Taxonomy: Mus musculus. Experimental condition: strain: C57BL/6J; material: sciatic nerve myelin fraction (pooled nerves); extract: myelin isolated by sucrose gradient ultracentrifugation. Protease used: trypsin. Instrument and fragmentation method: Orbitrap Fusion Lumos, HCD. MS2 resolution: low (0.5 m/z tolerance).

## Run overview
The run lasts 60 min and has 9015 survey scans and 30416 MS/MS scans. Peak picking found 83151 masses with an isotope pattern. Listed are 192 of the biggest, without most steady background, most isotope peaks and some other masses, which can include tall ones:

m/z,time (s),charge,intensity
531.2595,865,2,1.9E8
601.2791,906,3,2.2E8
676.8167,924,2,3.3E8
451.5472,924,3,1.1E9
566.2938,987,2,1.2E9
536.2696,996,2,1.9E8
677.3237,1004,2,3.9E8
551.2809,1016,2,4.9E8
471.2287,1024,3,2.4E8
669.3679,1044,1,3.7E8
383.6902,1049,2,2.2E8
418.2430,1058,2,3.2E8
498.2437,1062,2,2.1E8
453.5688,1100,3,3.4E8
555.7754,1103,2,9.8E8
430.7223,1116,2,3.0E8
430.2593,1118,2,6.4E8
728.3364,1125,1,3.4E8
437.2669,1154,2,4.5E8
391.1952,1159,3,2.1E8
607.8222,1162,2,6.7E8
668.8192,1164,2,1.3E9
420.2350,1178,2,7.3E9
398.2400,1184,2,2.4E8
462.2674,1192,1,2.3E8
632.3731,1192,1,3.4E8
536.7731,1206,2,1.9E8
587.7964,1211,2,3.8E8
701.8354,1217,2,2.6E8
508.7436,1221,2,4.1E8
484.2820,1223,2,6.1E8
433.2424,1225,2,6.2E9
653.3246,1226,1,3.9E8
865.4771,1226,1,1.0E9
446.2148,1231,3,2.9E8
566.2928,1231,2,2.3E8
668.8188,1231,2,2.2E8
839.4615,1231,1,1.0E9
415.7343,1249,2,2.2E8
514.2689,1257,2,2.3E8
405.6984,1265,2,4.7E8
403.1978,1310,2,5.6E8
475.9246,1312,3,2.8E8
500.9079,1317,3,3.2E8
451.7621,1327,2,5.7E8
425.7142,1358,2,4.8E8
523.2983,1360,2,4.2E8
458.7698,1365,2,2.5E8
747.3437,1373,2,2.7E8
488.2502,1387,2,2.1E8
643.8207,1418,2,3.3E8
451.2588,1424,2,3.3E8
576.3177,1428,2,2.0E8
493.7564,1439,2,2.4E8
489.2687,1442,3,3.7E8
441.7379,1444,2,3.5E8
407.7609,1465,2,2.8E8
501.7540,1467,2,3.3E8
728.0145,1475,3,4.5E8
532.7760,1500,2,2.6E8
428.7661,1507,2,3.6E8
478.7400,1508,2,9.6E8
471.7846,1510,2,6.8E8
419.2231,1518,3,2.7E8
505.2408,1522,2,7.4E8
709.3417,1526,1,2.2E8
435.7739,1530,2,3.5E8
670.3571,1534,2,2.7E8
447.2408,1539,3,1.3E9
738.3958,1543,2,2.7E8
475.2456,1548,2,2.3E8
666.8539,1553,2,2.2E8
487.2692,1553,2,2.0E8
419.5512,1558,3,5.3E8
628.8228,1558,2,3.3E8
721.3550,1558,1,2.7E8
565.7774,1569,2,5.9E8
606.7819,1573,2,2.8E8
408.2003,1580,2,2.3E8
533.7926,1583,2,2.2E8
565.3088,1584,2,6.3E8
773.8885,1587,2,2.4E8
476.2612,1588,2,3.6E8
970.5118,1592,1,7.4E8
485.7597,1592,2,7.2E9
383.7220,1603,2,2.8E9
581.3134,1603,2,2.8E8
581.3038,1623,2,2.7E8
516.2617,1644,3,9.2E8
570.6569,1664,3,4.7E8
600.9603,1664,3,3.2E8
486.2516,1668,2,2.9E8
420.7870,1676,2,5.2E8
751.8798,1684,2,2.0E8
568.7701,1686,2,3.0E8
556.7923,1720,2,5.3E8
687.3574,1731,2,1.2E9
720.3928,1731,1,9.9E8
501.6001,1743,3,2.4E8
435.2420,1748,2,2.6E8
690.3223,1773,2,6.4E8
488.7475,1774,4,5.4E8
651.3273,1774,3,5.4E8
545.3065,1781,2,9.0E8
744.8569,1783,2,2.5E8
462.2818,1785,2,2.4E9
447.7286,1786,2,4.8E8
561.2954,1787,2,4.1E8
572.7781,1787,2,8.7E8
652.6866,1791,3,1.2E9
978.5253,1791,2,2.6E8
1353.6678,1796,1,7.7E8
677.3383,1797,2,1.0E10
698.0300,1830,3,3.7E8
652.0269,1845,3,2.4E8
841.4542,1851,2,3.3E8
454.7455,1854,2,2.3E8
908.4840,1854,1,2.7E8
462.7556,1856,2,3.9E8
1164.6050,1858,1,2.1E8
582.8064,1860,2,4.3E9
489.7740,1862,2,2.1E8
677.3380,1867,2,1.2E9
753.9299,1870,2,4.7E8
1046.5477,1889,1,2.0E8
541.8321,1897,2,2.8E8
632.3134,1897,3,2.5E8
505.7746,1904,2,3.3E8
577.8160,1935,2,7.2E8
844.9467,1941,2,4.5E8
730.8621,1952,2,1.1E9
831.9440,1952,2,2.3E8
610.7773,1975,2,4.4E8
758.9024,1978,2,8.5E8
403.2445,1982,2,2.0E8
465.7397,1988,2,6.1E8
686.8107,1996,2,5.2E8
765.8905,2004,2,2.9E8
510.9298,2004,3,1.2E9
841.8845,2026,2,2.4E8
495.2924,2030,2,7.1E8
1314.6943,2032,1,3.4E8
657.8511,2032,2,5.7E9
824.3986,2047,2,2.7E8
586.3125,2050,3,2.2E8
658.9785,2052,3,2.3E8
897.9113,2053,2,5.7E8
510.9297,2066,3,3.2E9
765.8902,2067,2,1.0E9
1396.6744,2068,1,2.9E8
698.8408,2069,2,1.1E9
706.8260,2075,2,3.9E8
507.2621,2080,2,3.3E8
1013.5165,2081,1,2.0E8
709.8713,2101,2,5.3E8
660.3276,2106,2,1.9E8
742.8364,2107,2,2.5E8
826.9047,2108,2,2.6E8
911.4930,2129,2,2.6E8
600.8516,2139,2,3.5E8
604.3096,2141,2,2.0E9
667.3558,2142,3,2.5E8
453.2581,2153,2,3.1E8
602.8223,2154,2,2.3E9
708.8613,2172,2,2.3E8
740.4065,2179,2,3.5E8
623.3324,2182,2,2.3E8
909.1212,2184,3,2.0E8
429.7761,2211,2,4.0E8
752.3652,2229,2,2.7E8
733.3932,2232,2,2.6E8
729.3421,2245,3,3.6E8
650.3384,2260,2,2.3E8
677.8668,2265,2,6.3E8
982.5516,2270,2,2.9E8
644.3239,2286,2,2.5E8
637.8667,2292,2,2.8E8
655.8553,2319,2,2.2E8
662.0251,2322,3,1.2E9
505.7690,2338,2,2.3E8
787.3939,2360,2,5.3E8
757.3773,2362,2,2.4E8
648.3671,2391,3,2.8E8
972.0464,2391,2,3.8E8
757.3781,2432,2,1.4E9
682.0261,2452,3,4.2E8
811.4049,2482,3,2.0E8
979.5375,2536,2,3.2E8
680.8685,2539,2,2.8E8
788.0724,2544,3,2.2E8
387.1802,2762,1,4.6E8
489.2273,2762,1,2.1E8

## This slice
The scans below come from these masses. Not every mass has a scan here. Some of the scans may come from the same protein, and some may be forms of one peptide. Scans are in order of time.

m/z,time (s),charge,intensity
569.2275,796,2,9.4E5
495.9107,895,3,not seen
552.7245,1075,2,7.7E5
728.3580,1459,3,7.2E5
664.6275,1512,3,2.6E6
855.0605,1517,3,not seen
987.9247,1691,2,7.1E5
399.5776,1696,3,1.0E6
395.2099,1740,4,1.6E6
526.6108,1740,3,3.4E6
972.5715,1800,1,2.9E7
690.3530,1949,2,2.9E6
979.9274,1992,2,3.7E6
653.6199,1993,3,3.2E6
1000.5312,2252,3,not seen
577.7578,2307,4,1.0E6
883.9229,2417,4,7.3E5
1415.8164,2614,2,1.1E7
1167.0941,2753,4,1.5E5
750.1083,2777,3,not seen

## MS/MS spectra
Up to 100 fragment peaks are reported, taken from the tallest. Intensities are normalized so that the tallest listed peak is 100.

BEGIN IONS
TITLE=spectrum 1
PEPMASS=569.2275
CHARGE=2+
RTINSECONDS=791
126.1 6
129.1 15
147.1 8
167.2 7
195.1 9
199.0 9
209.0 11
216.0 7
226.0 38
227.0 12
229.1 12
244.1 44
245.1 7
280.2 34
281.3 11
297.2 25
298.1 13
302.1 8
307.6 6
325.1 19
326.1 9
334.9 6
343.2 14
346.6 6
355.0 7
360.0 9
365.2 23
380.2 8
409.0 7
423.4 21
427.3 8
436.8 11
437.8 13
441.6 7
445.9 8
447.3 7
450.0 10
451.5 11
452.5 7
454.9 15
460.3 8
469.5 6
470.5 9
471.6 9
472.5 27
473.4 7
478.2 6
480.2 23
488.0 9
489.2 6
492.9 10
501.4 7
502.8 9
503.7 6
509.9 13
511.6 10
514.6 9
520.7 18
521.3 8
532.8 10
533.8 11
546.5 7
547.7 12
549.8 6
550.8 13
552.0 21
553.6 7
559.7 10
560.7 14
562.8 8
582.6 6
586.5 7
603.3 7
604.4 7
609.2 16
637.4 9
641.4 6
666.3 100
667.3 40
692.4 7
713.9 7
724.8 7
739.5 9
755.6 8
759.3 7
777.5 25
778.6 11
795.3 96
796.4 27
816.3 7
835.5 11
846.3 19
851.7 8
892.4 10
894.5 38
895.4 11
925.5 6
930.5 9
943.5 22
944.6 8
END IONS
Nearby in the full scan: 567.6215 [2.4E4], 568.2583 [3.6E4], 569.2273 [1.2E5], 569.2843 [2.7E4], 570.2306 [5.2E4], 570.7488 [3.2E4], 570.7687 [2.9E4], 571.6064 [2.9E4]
Likeliest peptide: ENVEGEDCSR
Match probability: 0.99
Protein: Laminin subunit alpha-2 (Lama2, Q60675)
Explained peaks:
666.3 → y6
795.3 → y7
244.1 → b2
667.3 → y6 13C
894.5 → y8
226.0 → b2-H2O
796.4 → y7 13C
365.2 → y3
480.2 → y4
609.2 → y5
343.2 → b3
895.4 → y8 13C
641.4 → b6-NH3

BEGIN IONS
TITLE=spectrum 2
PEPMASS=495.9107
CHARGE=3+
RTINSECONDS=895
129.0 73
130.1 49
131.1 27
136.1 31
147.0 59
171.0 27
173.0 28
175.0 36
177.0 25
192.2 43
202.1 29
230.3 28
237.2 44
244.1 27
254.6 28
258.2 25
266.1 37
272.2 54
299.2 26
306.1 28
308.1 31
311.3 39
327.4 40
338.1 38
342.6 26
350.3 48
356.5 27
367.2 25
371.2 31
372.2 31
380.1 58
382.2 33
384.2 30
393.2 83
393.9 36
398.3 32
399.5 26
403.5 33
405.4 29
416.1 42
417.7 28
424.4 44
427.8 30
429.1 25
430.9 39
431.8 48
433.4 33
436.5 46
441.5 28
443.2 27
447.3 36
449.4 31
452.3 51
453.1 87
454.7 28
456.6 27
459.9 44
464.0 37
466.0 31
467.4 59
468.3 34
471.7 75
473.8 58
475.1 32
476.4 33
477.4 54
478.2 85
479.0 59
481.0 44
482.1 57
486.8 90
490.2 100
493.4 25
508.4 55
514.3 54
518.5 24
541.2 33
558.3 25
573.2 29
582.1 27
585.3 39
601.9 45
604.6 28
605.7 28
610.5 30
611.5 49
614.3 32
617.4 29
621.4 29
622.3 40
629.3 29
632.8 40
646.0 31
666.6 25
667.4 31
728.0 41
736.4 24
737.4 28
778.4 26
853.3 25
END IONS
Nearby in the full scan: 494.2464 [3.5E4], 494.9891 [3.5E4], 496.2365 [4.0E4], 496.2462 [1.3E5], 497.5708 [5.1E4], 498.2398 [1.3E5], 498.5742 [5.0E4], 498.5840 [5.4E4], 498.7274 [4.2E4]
Likeliest peptide: HQNLENEIHSHK
Match probability: 0.99
Protein: Spectrin beta, non-erythrocytic 5 (Sptbn5, A0A571BF02)
Explained peaks:
147.0 → y1
380.1 → b3
508.4 → y4
601.9 → b10^2
622.3 → b5
266.1 → b2
371.2 → y3
621.4 → y5
254.6 → y4^2
558.3 → b9^2
493.4 → b4
736.4 → b6

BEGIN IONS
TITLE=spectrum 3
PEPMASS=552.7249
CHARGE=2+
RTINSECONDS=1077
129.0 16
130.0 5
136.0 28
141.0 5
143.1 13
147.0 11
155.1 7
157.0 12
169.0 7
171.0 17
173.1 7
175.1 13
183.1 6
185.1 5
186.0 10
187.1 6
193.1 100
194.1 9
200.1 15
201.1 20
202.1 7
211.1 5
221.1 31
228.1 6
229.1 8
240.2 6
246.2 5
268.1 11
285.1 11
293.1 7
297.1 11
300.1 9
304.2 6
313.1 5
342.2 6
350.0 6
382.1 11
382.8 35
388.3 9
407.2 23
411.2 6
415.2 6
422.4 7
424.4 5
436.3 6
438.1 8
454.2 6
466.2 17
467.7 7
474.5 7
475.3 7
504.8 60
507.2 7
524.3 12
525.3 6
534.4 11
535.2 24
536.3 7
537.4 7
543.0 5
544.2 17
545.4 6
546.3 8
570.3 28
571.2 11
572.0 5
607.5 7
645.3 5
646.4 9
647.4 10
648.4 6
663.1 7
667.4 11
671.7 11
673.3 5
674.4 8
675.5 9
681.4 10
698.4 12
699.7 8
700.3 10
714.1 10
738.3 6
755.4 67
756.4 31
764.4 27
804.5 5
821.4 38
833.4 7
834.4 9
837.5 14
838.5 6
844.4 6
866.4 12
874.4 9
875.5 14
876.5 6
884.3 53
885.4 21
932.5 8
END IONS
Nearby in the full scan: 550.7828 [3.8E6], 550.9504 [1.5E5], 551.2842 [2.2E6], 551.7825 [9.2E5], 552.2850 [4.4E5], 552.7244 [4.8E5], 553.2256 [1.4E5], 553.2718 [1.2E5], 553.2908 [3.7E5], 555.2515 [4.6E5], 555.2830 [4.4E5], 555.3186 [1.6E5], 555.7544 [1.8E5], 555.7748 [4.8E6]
Likeliest peptide: GYEGQYCER
Match probability: 0.99
Protein: Laminin subunit alpha-2 (Lama2, Q60675) (or a close relative)
Explained peaks:
193.1 → a2
755.4 → y6
884.3 → y7
756.4 → y6 13C
221.1 → b2
570.3 → y4
136.0 → imm(Y)
535.2 → b5
407.2 → y3 or b4
885.4 → y7 13C
175.1 → y1
866.4 → y7-H2O
524.3 → y8^2
698.4 → y5 or b6
571.2 → y4 13C
681.4 → b6-NH3 or y5-NH3
507.2 → a5
536.3 → b5 13C
738.3 → y6-NH3
304.2 → y2

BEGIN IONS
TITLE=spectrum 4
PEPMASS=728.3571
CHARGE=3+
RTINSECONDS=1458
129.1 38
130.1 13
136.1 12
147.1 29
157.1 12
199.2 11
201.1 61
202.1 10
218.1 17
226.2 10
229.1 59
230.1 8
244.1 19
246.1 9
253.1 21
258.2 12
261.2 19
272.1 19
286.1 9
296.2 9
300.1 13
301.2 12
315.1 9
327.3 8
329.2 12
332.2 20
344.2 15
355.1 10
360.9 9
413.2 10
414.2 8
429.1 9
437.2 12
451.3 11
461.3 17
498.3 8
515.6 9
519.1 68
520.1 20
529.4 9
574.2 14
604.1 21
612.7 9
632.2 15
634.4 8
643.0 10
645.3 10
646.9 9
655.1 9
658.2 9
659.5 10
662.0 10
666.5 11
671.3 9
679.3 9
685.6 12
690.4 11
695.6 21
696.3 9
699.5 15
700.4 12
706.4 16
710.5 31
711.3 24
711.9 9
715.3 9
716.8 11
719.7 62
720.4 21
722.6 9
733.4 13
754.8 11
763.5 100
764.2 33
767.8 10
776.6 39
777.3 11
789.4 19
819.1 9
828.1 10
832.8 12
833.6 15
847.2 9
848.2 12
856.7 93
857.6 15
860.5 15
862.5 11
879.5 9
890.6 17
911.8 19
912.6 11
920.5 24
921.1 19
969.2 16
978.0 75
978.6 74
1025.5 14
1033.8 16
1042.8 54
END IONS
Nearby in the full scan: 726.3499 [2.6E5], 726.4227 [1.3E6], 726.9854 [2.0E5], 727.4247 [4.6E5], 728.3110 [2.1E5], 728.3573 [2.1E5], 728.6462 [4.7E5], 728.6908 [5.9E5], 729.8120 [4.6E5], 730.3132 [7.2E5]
Likeliest peptide: VEDQGEPRPSLDAGSAIEANK
Match probability: 0.99
Protein: Isoform 2 of Sarcalumenin (Srl, Q7TQ48-1)
Explained peaks:
763.5 → y15^2
856.7 → y17^2
978.0 → y19^2
201.1 → a2
229.1 → b2
1042.8 → y20^2
129.1 → y1-H2O
147.1 → y1
920.5 → y18^2
332.2 → y3
789.4 → y8
261.2 → y2
461.3 → y4
860.5 → y9
344.2 → b3
574.2 → y5
828.1 → y16^2
645.3 → y6
658.2 → b6
529.4 → b5
722.6 → parent-H2O^3

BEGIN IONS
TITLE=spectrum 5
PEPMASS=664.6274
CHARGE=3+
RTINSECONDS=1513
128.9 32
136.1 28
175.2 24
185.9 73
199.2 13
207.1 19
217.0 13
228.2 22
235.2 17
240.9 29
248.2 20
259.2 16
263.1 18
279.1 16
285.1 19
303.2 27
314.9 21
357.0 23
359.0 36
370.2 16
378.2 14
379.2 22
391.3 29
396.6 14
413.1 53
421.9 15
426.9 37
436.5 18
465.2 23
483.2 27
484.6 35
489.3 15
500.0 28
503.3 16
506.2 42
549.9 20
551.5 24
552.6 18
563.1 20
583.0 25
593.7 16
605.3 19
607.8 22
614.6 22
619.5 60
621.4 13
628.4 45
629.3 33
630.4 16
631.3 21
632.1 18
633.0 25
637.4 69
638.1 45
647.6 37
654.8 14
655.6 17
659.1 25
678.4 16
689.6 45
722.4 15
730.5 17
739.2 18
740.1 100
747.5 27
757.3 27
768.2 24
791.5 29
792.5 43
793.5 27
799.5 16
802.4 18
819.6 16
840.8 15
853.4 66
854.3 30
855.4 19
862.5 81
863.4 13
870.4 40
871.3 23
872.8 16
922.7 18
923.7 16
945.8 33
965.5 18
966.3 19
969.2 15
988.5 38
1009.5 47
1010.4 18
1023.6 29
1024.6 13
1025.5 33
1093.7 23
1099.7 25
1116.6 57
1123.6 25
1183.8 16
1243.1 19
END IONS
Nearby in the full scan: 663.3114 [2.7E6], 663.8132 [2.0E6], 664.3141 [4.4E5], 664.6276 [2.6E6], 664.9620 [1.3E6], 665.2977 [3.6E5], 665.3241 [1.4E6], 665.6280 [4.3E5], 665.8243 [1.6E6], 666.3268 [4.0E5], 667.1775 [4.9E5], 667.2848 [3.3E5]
Likeliest peptide: QSDCHGEIIM(ox)DQLEETK
Match probability: 0.99
Protein: CD59A glycoprotein (Cd59a, O55186)
Explained peaks:
862.5 → y7
619.5 → y5
1009.5 → y8
628.4 → b6
506.2 → y4
870.4 → b8
426.9 → b8-H2O^2
757.3 → b7
303.2 → a3
747.5 → y6
871.3 → b8 13C
379.2 → b7^2
248.2 → y2
1010.4 → y8 13C
965.5 → b9-H2O
730.5 → y6-NH3
872.8 → b15^2
799.5 → b14-H2O^2
489.3 → y4-NH3
863.4 → y7 13C

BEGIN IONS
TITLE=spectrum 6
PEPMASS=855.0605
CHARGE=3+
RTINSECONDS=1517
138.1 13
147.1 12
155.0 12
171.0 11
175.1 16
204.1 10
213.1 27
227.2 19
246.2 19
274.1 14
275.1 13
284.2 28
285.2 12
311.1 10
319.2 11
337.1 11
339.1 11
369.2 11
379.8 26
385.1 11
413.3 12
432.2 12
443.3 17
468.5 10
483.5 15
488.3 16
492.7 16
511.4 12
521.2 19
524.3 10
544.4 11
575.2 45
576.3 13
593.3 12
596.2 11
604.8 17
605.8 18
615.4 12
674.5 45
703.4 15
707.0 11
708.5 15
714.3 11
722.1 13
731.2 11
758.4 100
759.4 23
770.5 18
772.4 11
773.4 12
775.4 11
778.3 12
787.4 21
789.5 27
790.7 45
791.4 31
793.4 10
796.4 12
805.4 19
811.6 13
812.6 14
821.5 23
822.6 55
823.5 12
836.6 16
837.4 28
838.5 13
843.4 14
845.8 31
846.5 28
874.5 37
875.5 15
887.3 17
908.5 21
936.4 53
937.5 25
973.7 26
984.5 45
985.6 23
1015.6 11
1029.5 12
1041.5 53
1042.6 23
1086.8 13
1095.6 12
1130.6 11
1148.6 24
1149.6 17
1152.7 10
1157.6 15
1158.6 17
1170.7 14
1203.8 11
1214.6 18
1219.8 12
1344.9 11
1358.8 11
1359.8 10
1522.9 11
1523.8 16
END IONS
Likeliest peptide: VERPYSGFPDASSEGPEPTQGEAR
Match probability: 0.99
Protein: Caveolae-associated protein 1 (Cavin1, O54724)
Explained peaks:
758.4 → y7
936.4 → b8
1041.5 → y10
984.5 → y9
790.7 → b15^2
575.2 → b10^2
789.5 → b7
379.8 → y7^2
937.5 → b8 13C
1148.6 → b10
759.4 → y7 13C
985.6 → y9 13C
1042.6 → y10 13C
246.2 → y2
1149.6 → b10 13C
175.1 → y1
708.5 → y14^2
432.2 → y4
1015.6 → b9-H2O
772.4 → b7-NH3

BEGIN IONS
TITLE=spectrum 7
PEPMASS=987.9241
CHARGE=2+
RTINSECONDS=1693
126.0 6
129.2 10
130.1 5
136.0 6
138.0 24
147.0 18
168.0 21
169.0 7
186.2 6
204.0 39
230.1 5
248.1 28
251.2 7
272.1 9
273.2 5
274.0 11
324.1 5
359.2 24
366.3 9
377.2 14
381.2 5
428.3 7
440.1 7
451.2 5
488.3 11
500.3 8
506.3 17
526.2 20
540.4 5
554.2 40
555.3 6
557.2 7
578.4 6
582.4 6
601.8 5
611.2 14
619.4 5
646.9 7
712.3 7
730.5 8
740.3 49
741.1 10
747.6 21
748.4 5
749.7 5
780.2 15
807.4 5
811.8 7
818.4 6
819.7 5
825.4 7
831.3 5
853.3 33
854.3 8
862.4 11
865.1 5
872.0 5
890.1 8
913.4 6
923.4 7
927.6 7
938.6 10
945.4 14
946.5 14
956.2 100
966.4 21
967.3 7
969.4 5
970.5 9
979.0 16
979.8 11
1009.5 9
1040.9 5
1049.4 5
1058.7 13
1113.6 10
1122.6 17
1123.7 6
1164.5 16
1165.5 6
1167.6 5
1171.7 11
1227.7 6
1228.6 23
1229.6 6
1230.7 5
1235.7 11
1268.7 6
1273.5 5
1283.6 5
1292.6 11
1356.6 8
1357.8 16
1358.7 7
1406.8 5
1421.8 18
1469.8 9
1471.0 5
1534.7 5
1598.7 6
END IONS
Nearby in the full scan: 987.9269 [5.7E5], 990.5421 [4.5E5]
Relative to scan 5, the neutral mass is about 17.03 Da lighter. The peaks in common include scan 5's y2, y4, y5, y6, y7 and y8. Moved by the same mass: scan 5's b6 to 611.2, b7 to 740.3, b8 to 853.3.
Likeliest peptide: (pyro)-QSDCHGEIIM(ox)DQLEETK
Match probability: 0.99
Protein: CD59A glycoprotein (Cd59a, O55186)
Explained peaks:
740.3 → b7
554.2 → b5
853.3 → b8
248.1 → y2
359.2 → y3-H2O
1228.6 → b11
747.6 → y6
966.4 → b9
526.2 → a5
147.0 → y1
1421.8 → y12
1122.6 → y9
506.3 → y4
979.0 → parent-H2O^2
780.2 → y13^2
377.2 → y3
611.2 → b6
862.4 → y7
1235.7 → y10
488.3 → y4-H2O
741.1 → b7 13C
1113.6 → b10
129.2 → y1-H2O
1009.5 → y8
1469.8 → b13
730.5 → y6-NH3
1356.6 → b12
854.3 → b8 13C
825.4 → a8
712.3 → a7
967.3 → b9 13C
555.3 → b5 13C
1229.6 → b11 13C
1598.7 → b14
1123.7 → y9 13C
619.4 → y5
1471.0 → b13 13C
230.1 → y2-H2O

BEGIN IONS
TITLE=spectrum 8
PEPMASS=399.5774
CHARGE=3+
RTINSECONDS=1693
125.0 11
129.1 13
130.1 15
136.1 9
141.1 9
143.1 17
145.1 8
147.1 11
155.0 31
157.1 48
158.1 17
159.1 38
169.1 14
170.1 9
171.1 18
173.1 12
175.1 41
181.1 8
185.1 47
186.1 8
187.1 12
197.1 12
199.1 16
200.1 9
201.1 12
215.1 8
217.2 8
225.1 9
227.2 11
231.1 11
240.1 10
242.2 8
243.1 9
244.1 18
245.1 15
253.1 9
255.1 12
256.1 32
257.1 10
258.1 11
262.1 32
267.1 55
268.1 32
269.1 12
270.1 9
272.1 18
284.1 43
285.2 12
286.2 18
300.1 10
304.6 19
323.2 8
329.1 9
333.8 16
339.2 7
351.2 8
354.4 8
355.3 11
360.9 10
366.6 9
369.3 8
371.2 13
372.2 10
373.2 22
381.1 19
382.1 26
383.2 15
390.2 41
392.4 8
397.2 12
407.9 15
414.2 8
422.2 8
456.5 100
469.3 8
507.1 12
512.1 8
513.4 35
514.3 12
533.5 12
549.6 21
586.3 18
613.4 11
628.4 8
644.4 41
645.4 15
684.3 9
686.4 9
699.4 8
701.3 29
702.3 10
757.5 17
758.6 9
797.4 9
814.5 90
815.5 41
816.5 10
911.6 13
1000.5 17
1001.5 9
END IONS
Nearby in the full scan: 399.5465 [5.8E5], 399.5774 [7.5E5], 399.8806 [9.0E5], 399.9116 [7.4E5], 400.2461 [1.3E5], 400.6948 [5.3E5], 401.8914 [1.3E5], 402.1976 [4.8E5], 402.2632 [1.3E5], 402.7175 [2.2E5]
Likeliest peptide: LATPGLMIRPK
Match probability: 0.99
Protein: Sodium/potassium-transporting ATPase subunit beta-2 (Atp1b2, P14231)
Explained peaks:
456.5 → y8^2
814.5 → y7
157.1 → a2
185.1 → b2
815.5 → y7 13C
644.4 → y5
390.2 → b8-H2O^2
513.4 → y4
244.1 → y2
286.2 → b3
757.5 → y6
130.1 → y1-NH3
645.4 → y5 13C
407.9 → y7^2
129.1 → y1-H2O
911.6 → y8
514.3 → y4 13C
227.2 → y2-NH3
147.1 → y1
758.6 → y6 13C
684.3 → b7
797.4 → b8

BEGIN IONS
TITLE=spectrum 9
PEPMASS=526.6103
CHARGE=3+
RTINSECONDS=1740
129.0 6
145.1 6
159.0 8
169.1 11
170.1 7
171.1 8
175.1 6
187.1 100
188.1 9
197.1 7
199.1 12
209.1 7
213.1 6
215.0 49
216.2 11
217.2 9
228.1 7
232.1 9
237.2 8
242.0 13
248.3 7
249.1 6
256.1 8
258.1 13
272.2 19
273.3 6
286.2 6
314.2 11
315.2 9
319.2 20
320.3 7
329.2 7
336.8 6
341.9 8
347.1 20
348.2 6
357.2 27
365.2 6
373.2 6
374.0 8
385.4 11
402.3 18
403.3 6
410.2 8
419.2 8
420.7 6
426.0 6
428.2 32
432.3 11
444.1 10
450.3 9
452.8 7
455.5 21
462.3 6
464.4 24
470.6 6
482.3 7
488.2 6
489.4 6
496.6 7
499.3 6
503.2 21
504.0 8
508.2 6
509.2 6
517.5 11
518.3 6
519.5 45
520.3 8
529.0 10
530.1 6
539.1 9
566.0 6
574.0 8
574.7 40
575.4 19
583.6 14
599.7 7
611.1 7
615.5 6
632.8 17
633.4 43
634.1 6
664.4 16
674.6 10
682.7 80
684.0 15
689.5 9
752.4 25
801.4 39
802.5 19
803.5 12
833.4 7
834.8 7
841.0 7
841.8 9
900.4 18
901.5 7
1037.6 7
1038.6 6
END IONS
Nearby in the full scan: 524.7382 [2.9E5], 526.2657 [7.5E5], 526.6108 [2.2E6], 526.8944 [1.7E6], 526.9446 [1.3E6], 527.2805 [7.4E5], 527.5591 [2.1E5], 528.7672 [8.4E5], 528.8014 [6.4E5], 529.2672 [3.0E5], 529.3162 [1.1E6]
Likeliest peptide: DVVVQHVHFDGLGR
Match probability: 0.99
Protein: Sorting and assembly machinery component 50 homolog (Samm50, Q8BGH2)
Explained peaks:
187.1 → a2
682.7 → y12^2
215.0 → b2
519.5 → y9^2
801.4 → y7
455.5 → y12^3
802.5 → y7 13C
402.3 → y4
900.4 → y8
632.8 → y11^2
664.4 → y6
583.6 → y10^2
517.5 → y5
314.2 → b3
232.1 → y2
901.5 → y8 13C
197.1 → b2-H2O
1037.6 → y9
499.3 → y5-H2O
403.3 → y4 13C
286.2 → a3
175.1 → y1

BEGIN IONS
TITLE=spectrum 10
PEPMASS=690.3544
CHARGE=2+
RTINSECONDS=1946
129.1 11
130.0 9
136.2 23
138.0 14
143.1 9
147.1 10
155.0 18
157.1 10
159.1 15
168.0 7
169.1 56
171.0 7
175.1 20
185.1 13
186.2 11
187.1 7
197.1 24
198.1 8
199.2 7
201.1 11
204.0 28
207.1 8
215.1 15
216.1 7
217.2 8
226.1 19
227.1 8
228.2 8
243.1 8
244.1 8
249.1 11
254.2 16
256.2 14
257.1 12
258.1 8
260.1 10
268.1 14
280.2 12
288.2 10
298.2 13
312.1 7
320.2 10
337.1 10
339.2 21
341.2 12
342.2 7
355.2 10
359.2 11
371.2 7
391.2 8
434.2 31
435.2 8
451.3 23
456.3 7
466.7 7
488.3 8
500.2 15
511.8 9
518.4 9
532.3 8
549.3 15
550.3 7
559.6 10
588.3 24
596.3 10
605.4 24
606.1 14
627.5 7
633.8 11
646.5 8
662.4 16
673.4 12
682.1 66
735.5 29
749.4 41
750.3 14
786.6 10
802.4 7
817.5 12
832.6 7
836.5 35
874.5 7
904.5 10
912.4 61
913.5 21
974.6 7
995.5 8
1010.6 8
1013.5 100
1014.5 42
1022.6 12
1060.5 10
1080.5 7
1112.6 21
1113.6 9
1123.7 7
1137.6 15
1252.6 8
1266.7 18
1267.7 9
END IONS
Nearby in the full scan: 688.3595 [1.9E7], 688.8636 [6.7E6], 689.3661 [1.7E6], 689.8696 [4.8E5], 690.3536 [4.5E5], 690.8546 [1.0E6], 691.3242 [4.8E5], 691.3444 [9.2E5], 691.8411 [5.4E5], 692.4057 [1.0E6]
Likeliest peptide: IGPVTYSLDGCVR
Match probability: 0.99
Protein: Laminin subunit alpha-2 (Lama2, Q60675)
Explained peaks:
1013.5 → y9
912.4 → y8
1014.5 → y9 13C
749.4 → y7
434.2 → y4
605.4 → y11^2
136.2 → imm(Y)
1112.6 → y10
913.5 → y8 13C
339.2 → a4
175.1 → y1
1266.7 → y12
662.4 → y6
549.3 → y5
268.1 → b3
256.2 → y2-H2O
750.3 → y7 13C
359.2 → y3-H2O
633.8 → y12^2
157.1 → y1-H2O
1113.6 → y10 13C
1267.7 → y12 13C
143.1 → a2
532.3 → y5-NH3
435.2 → y4 13C
171.0 → b2
550.3 → y5 13C

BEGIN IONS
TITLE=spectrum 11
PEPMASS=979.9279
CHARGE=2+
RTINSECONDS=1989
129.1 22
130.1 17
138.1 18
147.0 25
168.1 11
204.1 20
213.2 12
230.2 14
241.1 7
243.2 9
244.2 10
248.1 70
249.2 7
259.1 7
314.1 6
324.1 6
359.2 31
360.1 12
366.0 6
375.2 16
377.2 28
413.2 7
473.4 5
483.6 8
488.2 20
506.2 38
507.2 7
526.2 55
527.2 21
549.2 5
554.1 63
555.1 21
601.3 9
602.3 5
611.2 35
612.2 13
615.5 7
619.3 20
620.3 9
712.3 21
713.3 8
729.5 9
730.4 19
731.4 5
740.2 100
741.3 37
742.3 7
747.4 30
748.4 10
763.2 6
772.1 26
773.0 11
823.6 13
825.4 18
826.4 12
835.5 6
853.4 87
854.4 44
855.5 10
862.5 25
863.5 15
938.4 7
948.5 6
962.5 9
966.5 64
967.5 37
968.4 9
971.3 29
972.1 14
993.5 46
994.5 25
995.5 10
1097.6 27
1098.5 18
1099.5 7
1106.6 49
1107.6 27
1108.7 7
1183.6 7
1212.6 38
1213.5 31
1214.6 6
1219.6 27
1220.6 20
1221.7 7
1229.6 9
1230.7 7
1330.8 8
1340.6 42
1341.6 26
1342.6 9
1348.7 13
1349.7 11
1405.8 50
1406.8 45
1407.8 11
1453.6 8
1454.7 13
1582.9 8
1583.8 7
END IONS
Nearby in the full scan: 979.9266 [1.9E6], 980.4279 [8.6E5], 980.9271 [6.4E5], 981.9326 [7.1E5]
Relative to scan 7, this peptide measures about 15.99 Da lighter. Shared peaks include that scan's b9, y1, y2, y3, y4, y5, y6 and y7. Moved by the same mass: that scan's b10 to 1097.6, b11 to 1212.6, b12 to 1340.6, b13 to 1453.6, b14 to 1582.9.
Likeliest peptide: (pyro)-QSDCHGEIIMDQLEETK
Match probability: 0.99
Protein: CD59A glycoprotein (Cd59a, O55186)
Explained peaks:
740.2 → b7
853.4 → b8
248.1 → y2
966.5 → b9
554.1 → b5
1405.8 → y12
1106.6 → y9
993.5 → y8
1406.8 → y12 13C
854.4 → b8 13C
1340.6 → b12
1212.6 → b11
506.2 → y4
967.5 → b9 13C
741.3 → b7 13C
611.2 → b6
1213.5 → b11 13C
747.4 → y6
971.3 → parent-H2O^2
377.2 → y3
1219.6 → y10
1107.6 → y9 13C
1097.6 → b10
1341.6 → b12 13C
772.1 → y13^2
862.5 → y7
147.0 → y1
994.5 → y8 13C
129.1 → y1-H2O
555.1 → b5 13C
712.3 → a7
1220.6 → y10 13C
619.3 → y5
488.2 → y4-H2O or y8-H2O^2
730.4 → y6-NH3
825.4 → a8
1098.5 → b10 13C
863.5 → y7 13C
230.2 → y2-H2O
612.2 → b6 13C
1348.7 → y11
823.6 → y14^2
1349.7 → y11 13C
748.4 → y6 13C
601.3 → y5-H2O or y10-H2O^2
620.3 → y5 13C
1453.6 → b13
1582.9 → b14
1330.8 → y11-H2O
507.2 → y4 13C
938.4 → a9
1583.8 → b14 13C
314.1 → b3
835.5 → b8-H2O
948.5 → b9-H2O
731.4 → y6-NH3 13C
549.2 → b10^2

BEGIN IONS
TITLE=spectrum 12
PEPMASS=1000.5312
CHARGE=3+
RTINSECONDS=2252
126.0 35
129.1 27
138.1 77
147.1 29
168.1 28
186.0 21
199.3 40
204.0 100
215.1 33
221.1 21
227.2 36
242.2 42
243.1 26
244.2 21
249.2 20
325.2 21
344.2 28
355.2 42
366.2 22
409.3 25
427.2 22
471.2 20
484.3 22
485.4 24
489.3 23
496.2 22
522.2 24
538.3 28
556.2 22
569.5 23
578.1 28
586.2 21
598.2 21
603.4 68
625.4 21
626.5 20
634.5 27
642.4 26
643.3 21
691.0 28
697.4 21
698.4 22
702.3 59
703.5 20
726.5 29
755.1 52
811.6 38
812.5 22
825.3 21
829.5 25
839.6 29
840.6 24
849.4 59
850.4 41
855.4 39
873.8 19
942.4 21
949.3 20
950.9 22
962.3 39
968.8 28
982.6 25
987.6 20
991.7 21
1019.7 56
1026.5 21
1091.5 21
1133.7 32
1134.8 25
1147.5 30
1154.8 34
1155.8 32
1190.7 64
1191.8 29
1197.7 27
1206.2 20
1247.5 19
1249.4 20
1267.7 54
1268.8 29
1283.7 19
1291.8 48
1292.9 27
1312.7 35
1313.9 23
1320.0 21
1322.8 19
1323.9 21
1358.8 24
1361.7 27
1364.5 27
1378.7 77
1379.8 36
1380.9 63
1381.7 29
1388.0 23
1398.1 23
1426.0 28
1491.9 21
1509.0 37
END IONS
Likeliest peptide: LLQTLNRPDSELQLSTGNGLFVNNDLK
Match probability: 0.99
Protein: Alpha-1-antitrypsin 1-1 (Serpina1a, P07758) (or a close relative)
Explained peaks:
1378.7 → y13
603.4 → y5
1190.7 → y11
1380.9 → b12
849.4 → y7
702.3 → y6
1019.7 → y9 or b19^2
1267.7 → b11
755.1 → b13^2
1291.8 → y12
355.2 → b3
242.2 → y2-H2O
850.4 → y7 13C
199.3 → a2
962.3 → y8
855.4 → b15^2
811.6 → b14^2
1509.0 → b13
227.2 → b2
1379.8 → y13 13C
1133.7 → y10
1191.8 → y11 13C
1381.7 → b12 13C
1268.8 → b11 13C
839.6 → b7
147.1 → y1
691.0 → b12^2
1361.7 → b25-H2O^2 or y13-NH3
634.5 → b11^2
129.1 → y1-H2O
1292.9 → y12 13C
1134.8 → y10 13C
569.5 → b5
489.3 → y4
586.2 → y5-NH3
1491.9 → y14
703.5 → y6 13C

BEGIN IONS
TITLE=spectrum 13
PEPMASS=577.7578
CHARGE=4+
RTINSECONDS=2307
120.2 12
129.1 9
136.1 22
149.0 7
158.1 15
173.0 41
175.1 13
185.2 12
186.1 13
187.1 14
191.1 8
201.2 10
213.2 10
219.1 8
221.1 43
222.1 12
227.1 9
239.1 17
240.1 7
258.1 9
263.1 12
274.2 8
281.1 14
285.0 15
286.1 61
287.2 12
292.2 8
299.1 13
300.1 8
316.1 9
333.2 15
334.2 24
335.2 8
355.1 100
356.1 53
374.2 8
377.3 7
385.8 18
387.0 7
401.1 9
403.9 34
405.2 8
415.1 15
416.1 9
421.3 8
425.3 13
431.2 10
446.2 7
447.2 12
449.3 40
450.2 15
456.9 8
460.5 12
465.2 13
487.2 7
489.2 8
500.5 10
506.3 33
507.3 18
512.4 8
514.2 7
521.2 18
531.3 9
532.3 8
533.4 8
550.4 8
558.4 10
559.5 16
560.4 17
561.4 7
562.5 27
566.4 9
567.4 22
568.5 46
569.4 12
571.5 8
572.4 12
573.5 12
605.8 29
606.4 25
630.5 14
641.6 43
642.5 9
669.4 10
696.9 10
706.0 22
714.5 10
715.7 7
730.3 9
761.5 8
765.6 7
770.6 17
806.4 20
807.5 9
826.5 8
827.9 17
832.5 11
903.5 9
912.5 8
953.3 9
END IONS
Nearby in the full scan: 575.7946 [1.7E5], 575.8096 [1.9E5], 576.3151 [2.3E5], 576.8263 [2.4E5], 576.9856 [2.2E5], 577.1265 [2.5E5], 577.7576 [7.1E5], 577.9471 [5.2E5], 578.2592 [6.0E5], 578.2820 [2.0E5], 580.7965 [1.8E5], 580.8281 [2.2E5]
Likeliest peptide: NAFACFDEEASGFIHEDHLR
Match probability: 0.99
Protein: Myosin regulatory light polypeptide 9 (Myl9, Q9CQ19)
Explained peaks:
641.6 → y11^2
403.9 → y6^2 or b4
605.8 → y10^2
706.0 → y12^2
806.4 → y6
770.6 → y13^2
827.9 → y14^2
333.2 → b3
158.1 → a2 or y1-NH3
175.1 → y1
186.1 → b2
425.3 → y3
120.2 → imm(F)
669.4 → y5
953.3 → y16^2
807.5 → y6 13C
316.1 → b3-NH3
489.2 → b5-H2O

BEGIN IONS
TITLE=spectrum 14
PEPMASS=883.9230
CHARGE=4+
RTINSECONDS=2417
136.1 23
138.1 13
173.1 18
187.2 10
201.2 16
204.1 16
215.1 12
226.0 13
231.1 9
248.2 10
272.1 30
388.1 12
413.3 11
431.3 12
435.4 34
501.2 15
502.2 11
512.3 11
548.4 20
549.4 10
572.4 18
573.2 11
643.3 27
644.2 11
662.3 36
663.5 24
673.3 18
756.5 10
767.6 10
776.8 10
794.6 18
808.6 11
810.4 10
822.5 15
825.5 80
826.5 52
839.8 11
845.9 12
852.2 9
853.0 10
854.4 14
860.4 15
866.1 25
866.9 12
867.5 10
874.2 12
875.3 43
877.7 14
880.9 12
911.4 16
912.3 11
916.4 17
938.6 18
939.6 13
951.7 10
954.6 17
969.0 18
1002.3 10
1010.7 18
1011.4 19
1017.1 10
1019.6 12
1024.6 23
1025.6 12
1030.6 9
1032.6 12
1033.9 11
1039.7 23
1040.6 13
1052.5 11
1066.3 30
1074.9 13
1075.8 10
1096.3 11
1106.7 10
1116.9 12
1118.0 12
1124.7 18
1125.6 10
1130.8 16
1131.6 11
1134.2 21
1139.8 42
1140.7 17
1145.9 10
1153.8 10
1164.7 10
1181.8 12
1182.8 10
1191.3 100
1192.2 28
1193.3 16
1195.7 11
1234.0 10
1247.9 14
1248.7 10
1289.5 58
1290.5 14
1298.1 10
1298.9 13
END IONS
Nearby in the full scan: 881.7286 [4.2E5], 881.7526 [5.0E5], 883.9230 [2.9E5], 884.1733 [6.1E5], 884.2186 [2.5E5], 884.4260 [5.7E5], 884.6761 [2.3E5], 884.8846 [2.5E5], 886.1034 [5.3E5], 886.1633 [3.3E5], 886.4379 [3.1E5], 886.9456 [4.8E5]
Likeliest peptide: SLDDVEYKPWQYHAVTDTECLTLYNIYPR
Match probability: 0.99
Protein: Laminin subunit alpha-2 (Lama2, Q60675)
Explained peaks:
1191.3 → b20^2
825.5 → y6
1289.5 → b22-H2O^2 or b22-NH3^2
826.5 → y6 13C
1139.8 → b19^2
662.3 → y5
435.4 → y3
272.1 → y2
136.1 → imm(Y)
1024.6 → b17^2
1039.7 → y8
548.4 → y4
938.6 → y7
916.4 → b15^2
201.2 → b2
822.5 → b7
1247.9 → b21^2
1040.6 → y8 13C
939.6 → y7 13C
431.3 → b4
512.3 → b5-H2O
413.3 → b4-H2O or y6^2
549.4 → y4 13C
1298.1 → b22^2

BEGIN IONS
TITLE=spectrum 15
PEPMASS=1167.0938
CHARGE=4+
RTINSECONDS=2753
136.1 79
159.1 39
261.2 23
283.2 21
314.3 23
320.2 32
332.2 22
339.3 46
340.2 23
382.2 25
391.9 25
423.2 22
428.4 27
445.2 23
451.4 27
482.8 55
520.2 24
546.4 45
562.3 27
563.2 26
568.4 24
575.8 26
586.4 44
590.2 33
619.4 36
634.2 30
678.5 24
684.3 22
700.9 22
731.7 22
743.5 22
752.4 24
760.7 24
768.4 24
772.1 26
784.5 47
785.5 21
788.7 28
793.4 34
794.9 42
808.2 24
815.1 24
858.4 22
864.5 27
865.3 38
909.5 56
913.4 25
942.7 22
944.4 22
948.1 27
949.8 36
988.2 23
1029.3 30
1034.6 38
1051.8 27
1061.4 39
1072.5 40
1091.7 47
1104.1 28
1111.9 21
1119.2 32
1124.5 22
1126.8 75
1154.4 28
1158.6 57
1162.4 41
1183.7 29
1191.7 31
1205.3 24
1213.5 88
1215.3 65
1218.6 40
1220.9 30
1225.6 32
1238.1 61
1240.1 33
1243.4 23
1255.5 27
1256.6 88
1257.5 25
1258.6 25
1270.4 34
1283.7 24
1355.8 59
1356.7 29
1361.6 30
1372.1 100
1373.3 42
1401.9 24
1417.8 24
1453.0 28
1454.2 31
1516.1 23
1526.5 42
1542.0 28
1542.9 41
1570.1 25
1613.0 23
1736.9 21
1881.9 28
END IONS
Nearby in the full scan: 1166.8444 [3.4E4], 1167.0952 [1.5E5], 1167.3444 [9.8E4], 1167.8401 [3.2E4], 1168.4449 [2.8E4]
Likeliest peptide: TGTSWAFILLFYLVFYGFLTAMFSLTMWVMLQ(deam)TVSDHTPK isolated at M+1
Match probability: 0.70
Not ruled out: TGTSWAFILLFYLVFYGFLTAMFSLTMWVMLQTVSDHTPK isolated at M+2, probability 0.20
Protein: Sodium/potassium-transporting ATPase subunit beta-2 (Atp1b2, P14231)
Explained peaks, assuming the first:
1372.1 → y24^2
1213.5 → y21^2
136.1 → imm(Y)
1126.8 → y10
586.4 → b6-H2O
1542.9 → y13
864.5 → b8
772.1 → y13^2
1613.0 → b14
988.2 → y17^2
684.3 → y6

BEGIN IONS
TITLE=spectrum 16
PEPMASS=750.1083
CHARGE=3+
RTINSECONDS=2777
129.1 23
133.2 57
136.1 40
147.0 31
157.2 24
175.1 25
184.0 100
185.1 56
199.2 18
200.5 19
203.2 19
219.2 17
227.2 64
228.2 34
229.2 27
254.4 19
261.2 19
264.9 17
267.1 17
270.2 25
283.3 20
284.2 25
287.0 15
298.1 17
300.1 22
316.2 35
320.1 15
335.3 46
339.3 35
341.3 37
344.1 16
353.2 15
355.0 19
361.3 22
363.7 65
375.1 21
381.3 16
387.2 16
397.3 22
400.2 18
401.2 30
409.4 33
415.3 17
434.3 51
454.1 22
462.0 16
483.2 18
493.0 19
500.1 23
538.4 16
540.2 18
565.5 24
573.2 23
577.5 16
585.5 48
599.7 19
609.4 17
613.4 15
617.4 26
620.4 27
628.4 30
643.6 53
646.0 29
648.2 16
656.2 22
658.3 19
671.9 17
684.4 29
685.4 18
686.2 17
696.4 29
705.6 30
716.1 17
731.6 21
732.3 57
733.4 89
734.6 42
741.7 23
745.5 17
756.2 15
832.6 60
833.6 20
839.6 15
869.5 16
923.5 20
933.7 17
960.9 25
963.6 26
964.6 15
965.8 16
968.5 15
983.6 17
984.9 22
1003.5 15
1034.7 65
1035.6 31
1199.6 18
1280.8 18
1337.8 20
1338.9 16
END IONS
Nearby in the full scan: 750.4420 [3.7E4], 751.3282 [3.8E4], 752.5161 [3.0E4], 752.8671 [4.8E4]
Likeliest peptide: ALMVVAVLLGFVAMVLSVVGMK isolated at M+1
Match probability: 0.99
Protein: Claudin-19 (Cldn19, Q9ET38)
Explained peaks:
733.4 → y7
1034.7 → y10
832.6 → y8
434.3 → y4
585.5 → b6
335.3 → y3
734.6 → y7 13C
316.2 → b3
1035.6 → y10 13C
147.0 → y1
684.4 → b7
620.4 → y6
963.6 → y9
157.2 → a2
129.1 → y1-H2O
397.3 → b4-H2O
833.6 → y8 13C
1337.8 → y13
261.2 → y2-NH3
1280.8 → y12
415.3 → b4
1338.9 → y13 13C
964.6 → y9 13C

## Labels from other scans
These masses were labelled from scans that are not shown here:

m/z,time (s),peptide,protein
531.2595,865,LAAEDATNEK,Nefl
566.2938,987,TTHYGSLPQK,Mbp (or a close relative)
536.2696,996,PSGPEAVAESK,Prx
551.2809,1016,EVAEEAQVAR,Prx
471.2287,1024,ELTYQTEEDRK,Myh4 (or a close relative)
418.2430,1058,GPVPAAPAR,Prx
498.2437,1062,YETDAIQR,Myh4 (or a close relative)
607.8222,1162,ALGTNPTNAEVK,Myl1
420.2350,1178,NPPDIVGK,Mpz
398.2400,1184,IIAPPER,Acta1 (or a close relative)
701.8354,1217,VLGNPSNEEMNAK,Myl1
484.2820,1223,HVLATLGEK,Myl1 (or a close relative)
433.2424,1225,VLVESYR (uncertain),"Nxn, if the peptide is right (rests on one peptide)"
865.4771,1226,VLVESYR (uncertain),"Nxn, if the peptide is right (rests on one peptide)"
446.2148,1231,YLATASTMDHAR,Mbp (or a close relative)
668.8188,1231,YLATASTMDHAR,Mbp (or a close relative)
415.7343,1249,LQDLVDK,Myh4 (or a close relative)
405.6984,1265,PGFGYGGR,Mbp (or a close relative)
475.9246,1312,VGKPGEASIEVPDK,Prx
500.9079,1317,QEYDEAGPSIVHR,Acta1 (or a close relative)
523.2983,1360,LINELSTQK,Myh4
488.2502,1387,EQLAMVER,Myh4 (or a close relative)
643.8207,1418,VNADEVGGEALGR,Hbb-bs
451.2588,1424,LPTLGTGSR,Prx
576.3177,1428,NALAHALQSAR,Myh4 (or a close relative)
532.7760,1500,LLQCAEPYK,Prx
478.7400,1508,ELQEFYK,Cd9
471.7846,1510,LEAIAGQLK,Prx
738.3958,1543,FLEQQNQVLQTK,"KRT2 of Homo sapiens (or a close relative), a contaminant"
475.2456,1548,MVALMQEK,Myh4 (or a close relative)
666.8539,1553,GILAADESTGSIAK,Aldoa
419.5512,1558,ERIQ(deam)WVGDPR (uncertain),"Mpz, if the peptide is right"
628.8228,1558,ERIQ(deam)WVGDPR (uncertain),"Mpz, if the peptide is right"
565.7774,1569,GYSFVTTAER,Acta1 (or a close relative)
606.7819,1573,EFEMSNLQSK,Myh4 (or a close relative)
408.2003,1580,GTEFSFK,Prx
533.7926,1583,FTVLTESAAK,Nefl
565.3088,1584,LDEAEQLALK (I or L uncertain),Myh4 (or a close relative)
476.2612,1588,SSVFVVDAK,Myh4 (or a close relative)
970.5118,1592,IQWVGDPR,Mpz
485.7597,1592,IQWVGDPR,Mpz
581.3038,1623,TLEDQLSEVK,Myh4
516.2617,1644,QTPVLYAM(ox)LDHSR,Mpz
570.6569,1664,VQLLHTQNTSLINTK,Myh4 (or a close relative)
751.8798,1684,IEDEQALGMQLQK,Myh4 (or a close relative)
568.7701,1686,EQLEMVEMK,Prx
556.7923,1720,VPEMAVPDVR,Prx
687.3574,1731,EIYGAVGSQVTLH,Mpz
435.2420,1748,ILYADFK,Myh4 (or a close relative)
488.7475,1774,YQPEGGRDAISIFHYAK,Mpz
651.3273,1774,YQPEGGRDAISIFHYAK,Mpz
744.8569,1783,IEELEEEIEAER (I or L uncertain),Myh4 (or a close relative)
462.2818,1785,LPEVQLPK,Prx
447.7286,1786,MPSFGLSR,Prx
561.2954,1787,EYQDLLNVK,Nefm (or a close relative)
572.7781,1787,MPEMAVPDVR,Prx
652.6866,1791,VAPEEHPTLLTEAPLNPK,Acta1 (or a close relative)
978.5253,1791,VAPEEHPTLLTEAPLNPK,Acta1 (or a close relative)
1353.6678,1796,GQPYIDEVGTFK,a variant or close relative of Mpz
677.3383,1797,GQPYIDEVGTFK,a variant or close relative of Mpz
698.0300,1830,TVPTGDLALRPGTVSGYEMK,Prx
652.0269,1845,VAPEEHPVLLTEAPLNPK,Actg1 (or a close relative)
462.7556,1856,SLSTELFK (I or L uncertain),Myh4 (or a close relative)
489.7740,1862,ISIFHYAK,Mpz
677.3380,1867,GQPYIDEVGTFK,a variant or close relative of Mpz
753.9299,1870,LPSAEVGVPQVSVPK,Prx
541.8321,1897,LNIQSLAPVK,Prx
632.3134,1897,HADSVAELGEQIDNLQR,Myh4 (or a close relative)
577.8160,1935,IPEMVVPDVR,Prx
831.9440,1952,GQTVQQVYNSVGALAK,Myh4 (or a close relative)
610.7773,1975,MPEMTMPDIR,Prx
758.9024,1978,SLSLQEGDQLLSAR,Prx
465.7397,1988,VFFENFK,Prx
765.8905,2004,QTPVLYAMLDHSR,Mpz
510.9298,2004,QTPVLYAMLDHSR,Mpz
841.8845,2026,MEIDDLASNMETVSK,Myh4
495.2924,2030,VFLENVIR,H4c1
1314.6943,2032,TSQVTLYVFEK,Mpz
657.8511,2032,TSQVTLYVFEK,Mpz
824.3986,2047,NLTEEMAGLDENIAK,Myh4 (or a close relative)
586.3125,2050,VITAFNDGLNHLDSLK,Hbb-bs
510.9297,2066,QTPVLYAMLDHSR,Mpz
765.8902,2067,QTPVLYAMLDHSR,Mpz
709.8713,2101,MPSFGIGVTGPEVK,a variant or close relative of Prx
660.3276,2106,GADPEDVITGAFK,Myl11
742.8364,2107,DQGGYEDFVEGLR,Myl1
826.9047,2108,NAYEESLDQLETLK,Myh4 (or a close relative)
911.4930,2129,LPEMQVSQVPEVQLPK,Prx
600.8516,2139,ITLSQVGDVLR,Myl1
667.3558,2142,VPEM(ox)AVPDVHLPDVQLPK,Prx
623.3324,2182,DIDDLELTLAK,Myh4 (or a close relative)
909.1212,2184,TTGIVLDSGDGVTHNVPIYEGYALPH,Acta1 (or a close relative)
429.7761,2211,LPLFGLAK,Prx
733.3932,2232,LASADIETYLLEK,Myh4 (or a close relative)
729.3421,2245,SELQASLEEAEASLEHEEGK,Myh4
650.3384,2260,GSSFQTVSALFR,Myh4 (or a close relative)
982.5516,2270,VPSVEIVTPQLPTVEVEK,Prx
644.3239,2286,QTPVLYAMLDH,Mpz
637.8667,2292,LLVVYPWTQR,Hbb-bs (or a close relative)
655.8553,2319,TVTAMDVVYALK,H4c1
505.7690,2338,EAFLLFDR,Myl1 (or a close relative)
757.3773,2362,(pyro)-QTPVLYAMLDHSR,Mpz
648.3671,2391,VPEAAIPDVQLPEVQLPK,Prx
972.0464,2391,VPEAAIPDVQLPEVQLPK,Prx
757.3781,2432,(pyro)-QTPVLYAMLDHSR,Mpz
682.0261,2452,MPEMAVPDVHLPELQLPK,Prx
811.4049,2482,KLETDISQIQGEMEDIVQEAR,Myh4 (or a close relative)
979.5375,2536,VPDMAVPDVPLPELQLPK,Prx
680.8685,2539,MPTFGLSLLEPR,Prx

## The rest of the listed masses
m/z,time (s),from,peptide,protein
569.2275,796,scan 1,ENVEGEDCSR,Lama2
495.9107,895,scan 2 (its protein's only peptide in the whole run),HQNLENEIHSHK,Sptbn5 (rests on one peptide)
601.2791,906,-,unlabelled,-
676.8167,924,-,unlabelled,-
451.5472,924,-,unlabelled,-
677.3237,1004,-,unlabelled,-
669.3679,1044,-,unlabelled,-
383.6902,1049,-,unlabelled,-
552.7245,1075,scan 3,GYEGQYCER,Lama2 (or a close relative)
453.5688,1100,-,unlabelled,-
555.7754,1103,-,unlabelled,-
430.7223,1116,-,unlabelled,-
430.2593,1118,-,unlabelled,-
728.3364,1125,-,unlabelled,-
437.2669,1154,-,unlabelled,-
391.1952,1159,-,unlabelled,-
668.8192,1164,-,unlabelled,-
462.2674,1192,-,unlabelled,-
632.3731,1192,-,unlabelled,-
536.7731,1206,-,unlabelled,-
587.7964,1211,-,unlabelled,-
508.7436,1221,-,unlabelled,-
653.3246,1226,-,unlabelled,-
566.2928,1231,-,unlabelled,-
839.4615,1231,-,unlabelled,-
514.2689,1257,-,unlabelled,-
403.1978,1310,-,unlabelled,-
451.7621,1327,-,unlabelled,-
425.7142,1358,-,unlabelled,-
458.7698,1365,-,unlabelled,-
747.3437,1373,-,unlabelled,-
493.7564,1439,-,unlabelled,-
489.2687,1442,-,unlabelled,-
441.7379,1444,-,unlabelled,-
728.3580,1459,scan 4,VEDQGEPRPSLDAGSAIEANK,Srl
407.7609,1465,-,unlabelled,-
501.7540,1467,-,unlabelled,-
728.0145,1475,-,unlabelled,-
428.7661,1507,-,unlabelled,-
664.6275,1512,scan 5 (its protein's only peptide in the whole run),QSDCHGEIIM(ox)DQLEETK,Cd59a (rests on one peptide)
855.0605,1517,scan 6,VERPYSGFPDASSEGPEPTQGEAR,Cavin1
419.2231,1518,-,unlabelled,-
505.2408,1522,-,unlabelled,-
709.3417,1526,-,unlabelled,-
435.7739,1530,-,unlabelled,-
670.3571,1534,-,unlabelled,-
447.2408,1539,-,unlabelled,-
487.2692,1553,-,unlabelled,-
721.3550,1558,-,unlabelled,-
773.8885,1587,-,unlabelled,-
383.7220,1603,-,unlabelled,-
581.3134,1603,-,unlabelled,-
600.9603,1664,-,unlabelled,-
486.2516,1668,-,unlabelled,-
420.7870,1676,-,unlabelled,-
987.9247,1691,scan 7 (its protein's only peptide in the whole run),(pyro)-QSDCHGEIIM(ox)DQLEETK,Cd59a (rests on one peptide)
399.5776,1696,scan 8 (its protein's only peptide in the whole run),LATPGLMIRPK,Atp1b2 (rests on one peptide)
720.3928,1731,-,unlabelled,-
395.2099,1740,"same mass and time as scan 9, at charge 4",DVVVQHVHFDGLGR,Samm50
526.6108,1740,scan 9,DVVVQHVHFDGLGR,Samm50
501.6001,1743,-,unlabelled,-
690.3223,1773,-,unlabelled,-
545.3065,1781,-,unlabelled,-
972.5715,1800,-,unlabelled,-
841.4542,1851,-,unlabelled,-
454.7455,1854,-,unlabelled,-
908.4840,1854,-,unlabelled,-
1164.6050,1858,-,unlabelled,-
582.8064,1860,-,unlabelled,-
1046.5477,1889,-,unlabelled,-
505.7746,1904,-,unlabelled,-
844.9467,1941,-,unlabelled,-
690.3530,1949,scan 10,IGPVTYSLDGCVR,Lama2
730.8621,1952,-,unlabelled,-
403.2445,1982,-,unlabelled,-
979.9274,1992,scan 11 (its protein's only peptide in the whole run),(pyro)-QSDCHGEIIMDQLEETK,Cd59a (rests on one peptide)
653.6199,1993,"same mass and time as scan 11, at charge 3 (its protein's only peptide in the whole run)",(pyro)-QSDCHGEIIMDQLEETK,Cd59a (rests on one peptide)
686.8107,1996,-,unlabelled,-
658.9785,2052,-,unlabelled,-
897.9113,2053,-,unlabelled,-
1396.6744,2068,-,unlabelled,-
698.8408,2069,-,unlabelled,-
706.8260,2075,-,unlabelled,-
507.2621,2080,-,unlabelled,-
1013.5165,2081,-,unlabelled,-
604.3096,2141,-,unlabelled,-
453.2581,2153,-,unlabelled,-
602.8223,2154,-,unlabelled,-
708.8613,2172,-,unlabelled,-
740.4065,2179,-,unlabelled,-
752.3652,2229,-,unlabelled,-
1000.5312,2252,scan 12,LLQTLNRPDSELQLSTGNGLFVNNDLK,Serpina1a (or a close relative)
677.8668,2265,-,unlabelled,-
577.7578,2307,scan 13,NAFACFDEEASGFIHEDHLR,Myl9
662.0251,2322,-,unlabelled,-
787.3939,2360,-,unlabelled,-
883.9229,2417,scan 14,SLDDVEYKPWQYHAVTDTECLTLYNIYPR,Lama2
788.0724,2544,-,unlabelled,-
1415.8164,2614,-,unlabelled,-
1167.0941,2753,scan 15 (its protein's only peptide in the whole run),TGTSWAFILLFYLVFYGFLTAMFSLTMWVMLQ(deam)TVSDHTPK isolated at M+1 (uncertain),Atp1b2 (rests on one peptide)
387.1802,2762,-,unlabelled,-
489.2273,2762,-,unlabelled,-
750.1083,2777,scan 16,ALMVVAVLLGFVAMVLSVVGMK isolated at M+1,Cldn19

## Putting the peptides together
- Scans 1, 3, 10 and 14: 4 peptides of Laminin subunit alpha-2 (Lama2, Q60675). These scans cover residues 153-181, 486-495, 1496-1504 and 2895-2907 of its 3118 residues. 1 of the peptides could also come from a close relative.
- Scans 8 and 15: 2 peptides of Sodium/potassium-transporting ATPase subunit beta-2 (Atp1b2, P14231). These scans cover residues 33-72 and 77-87 of its 290 residues.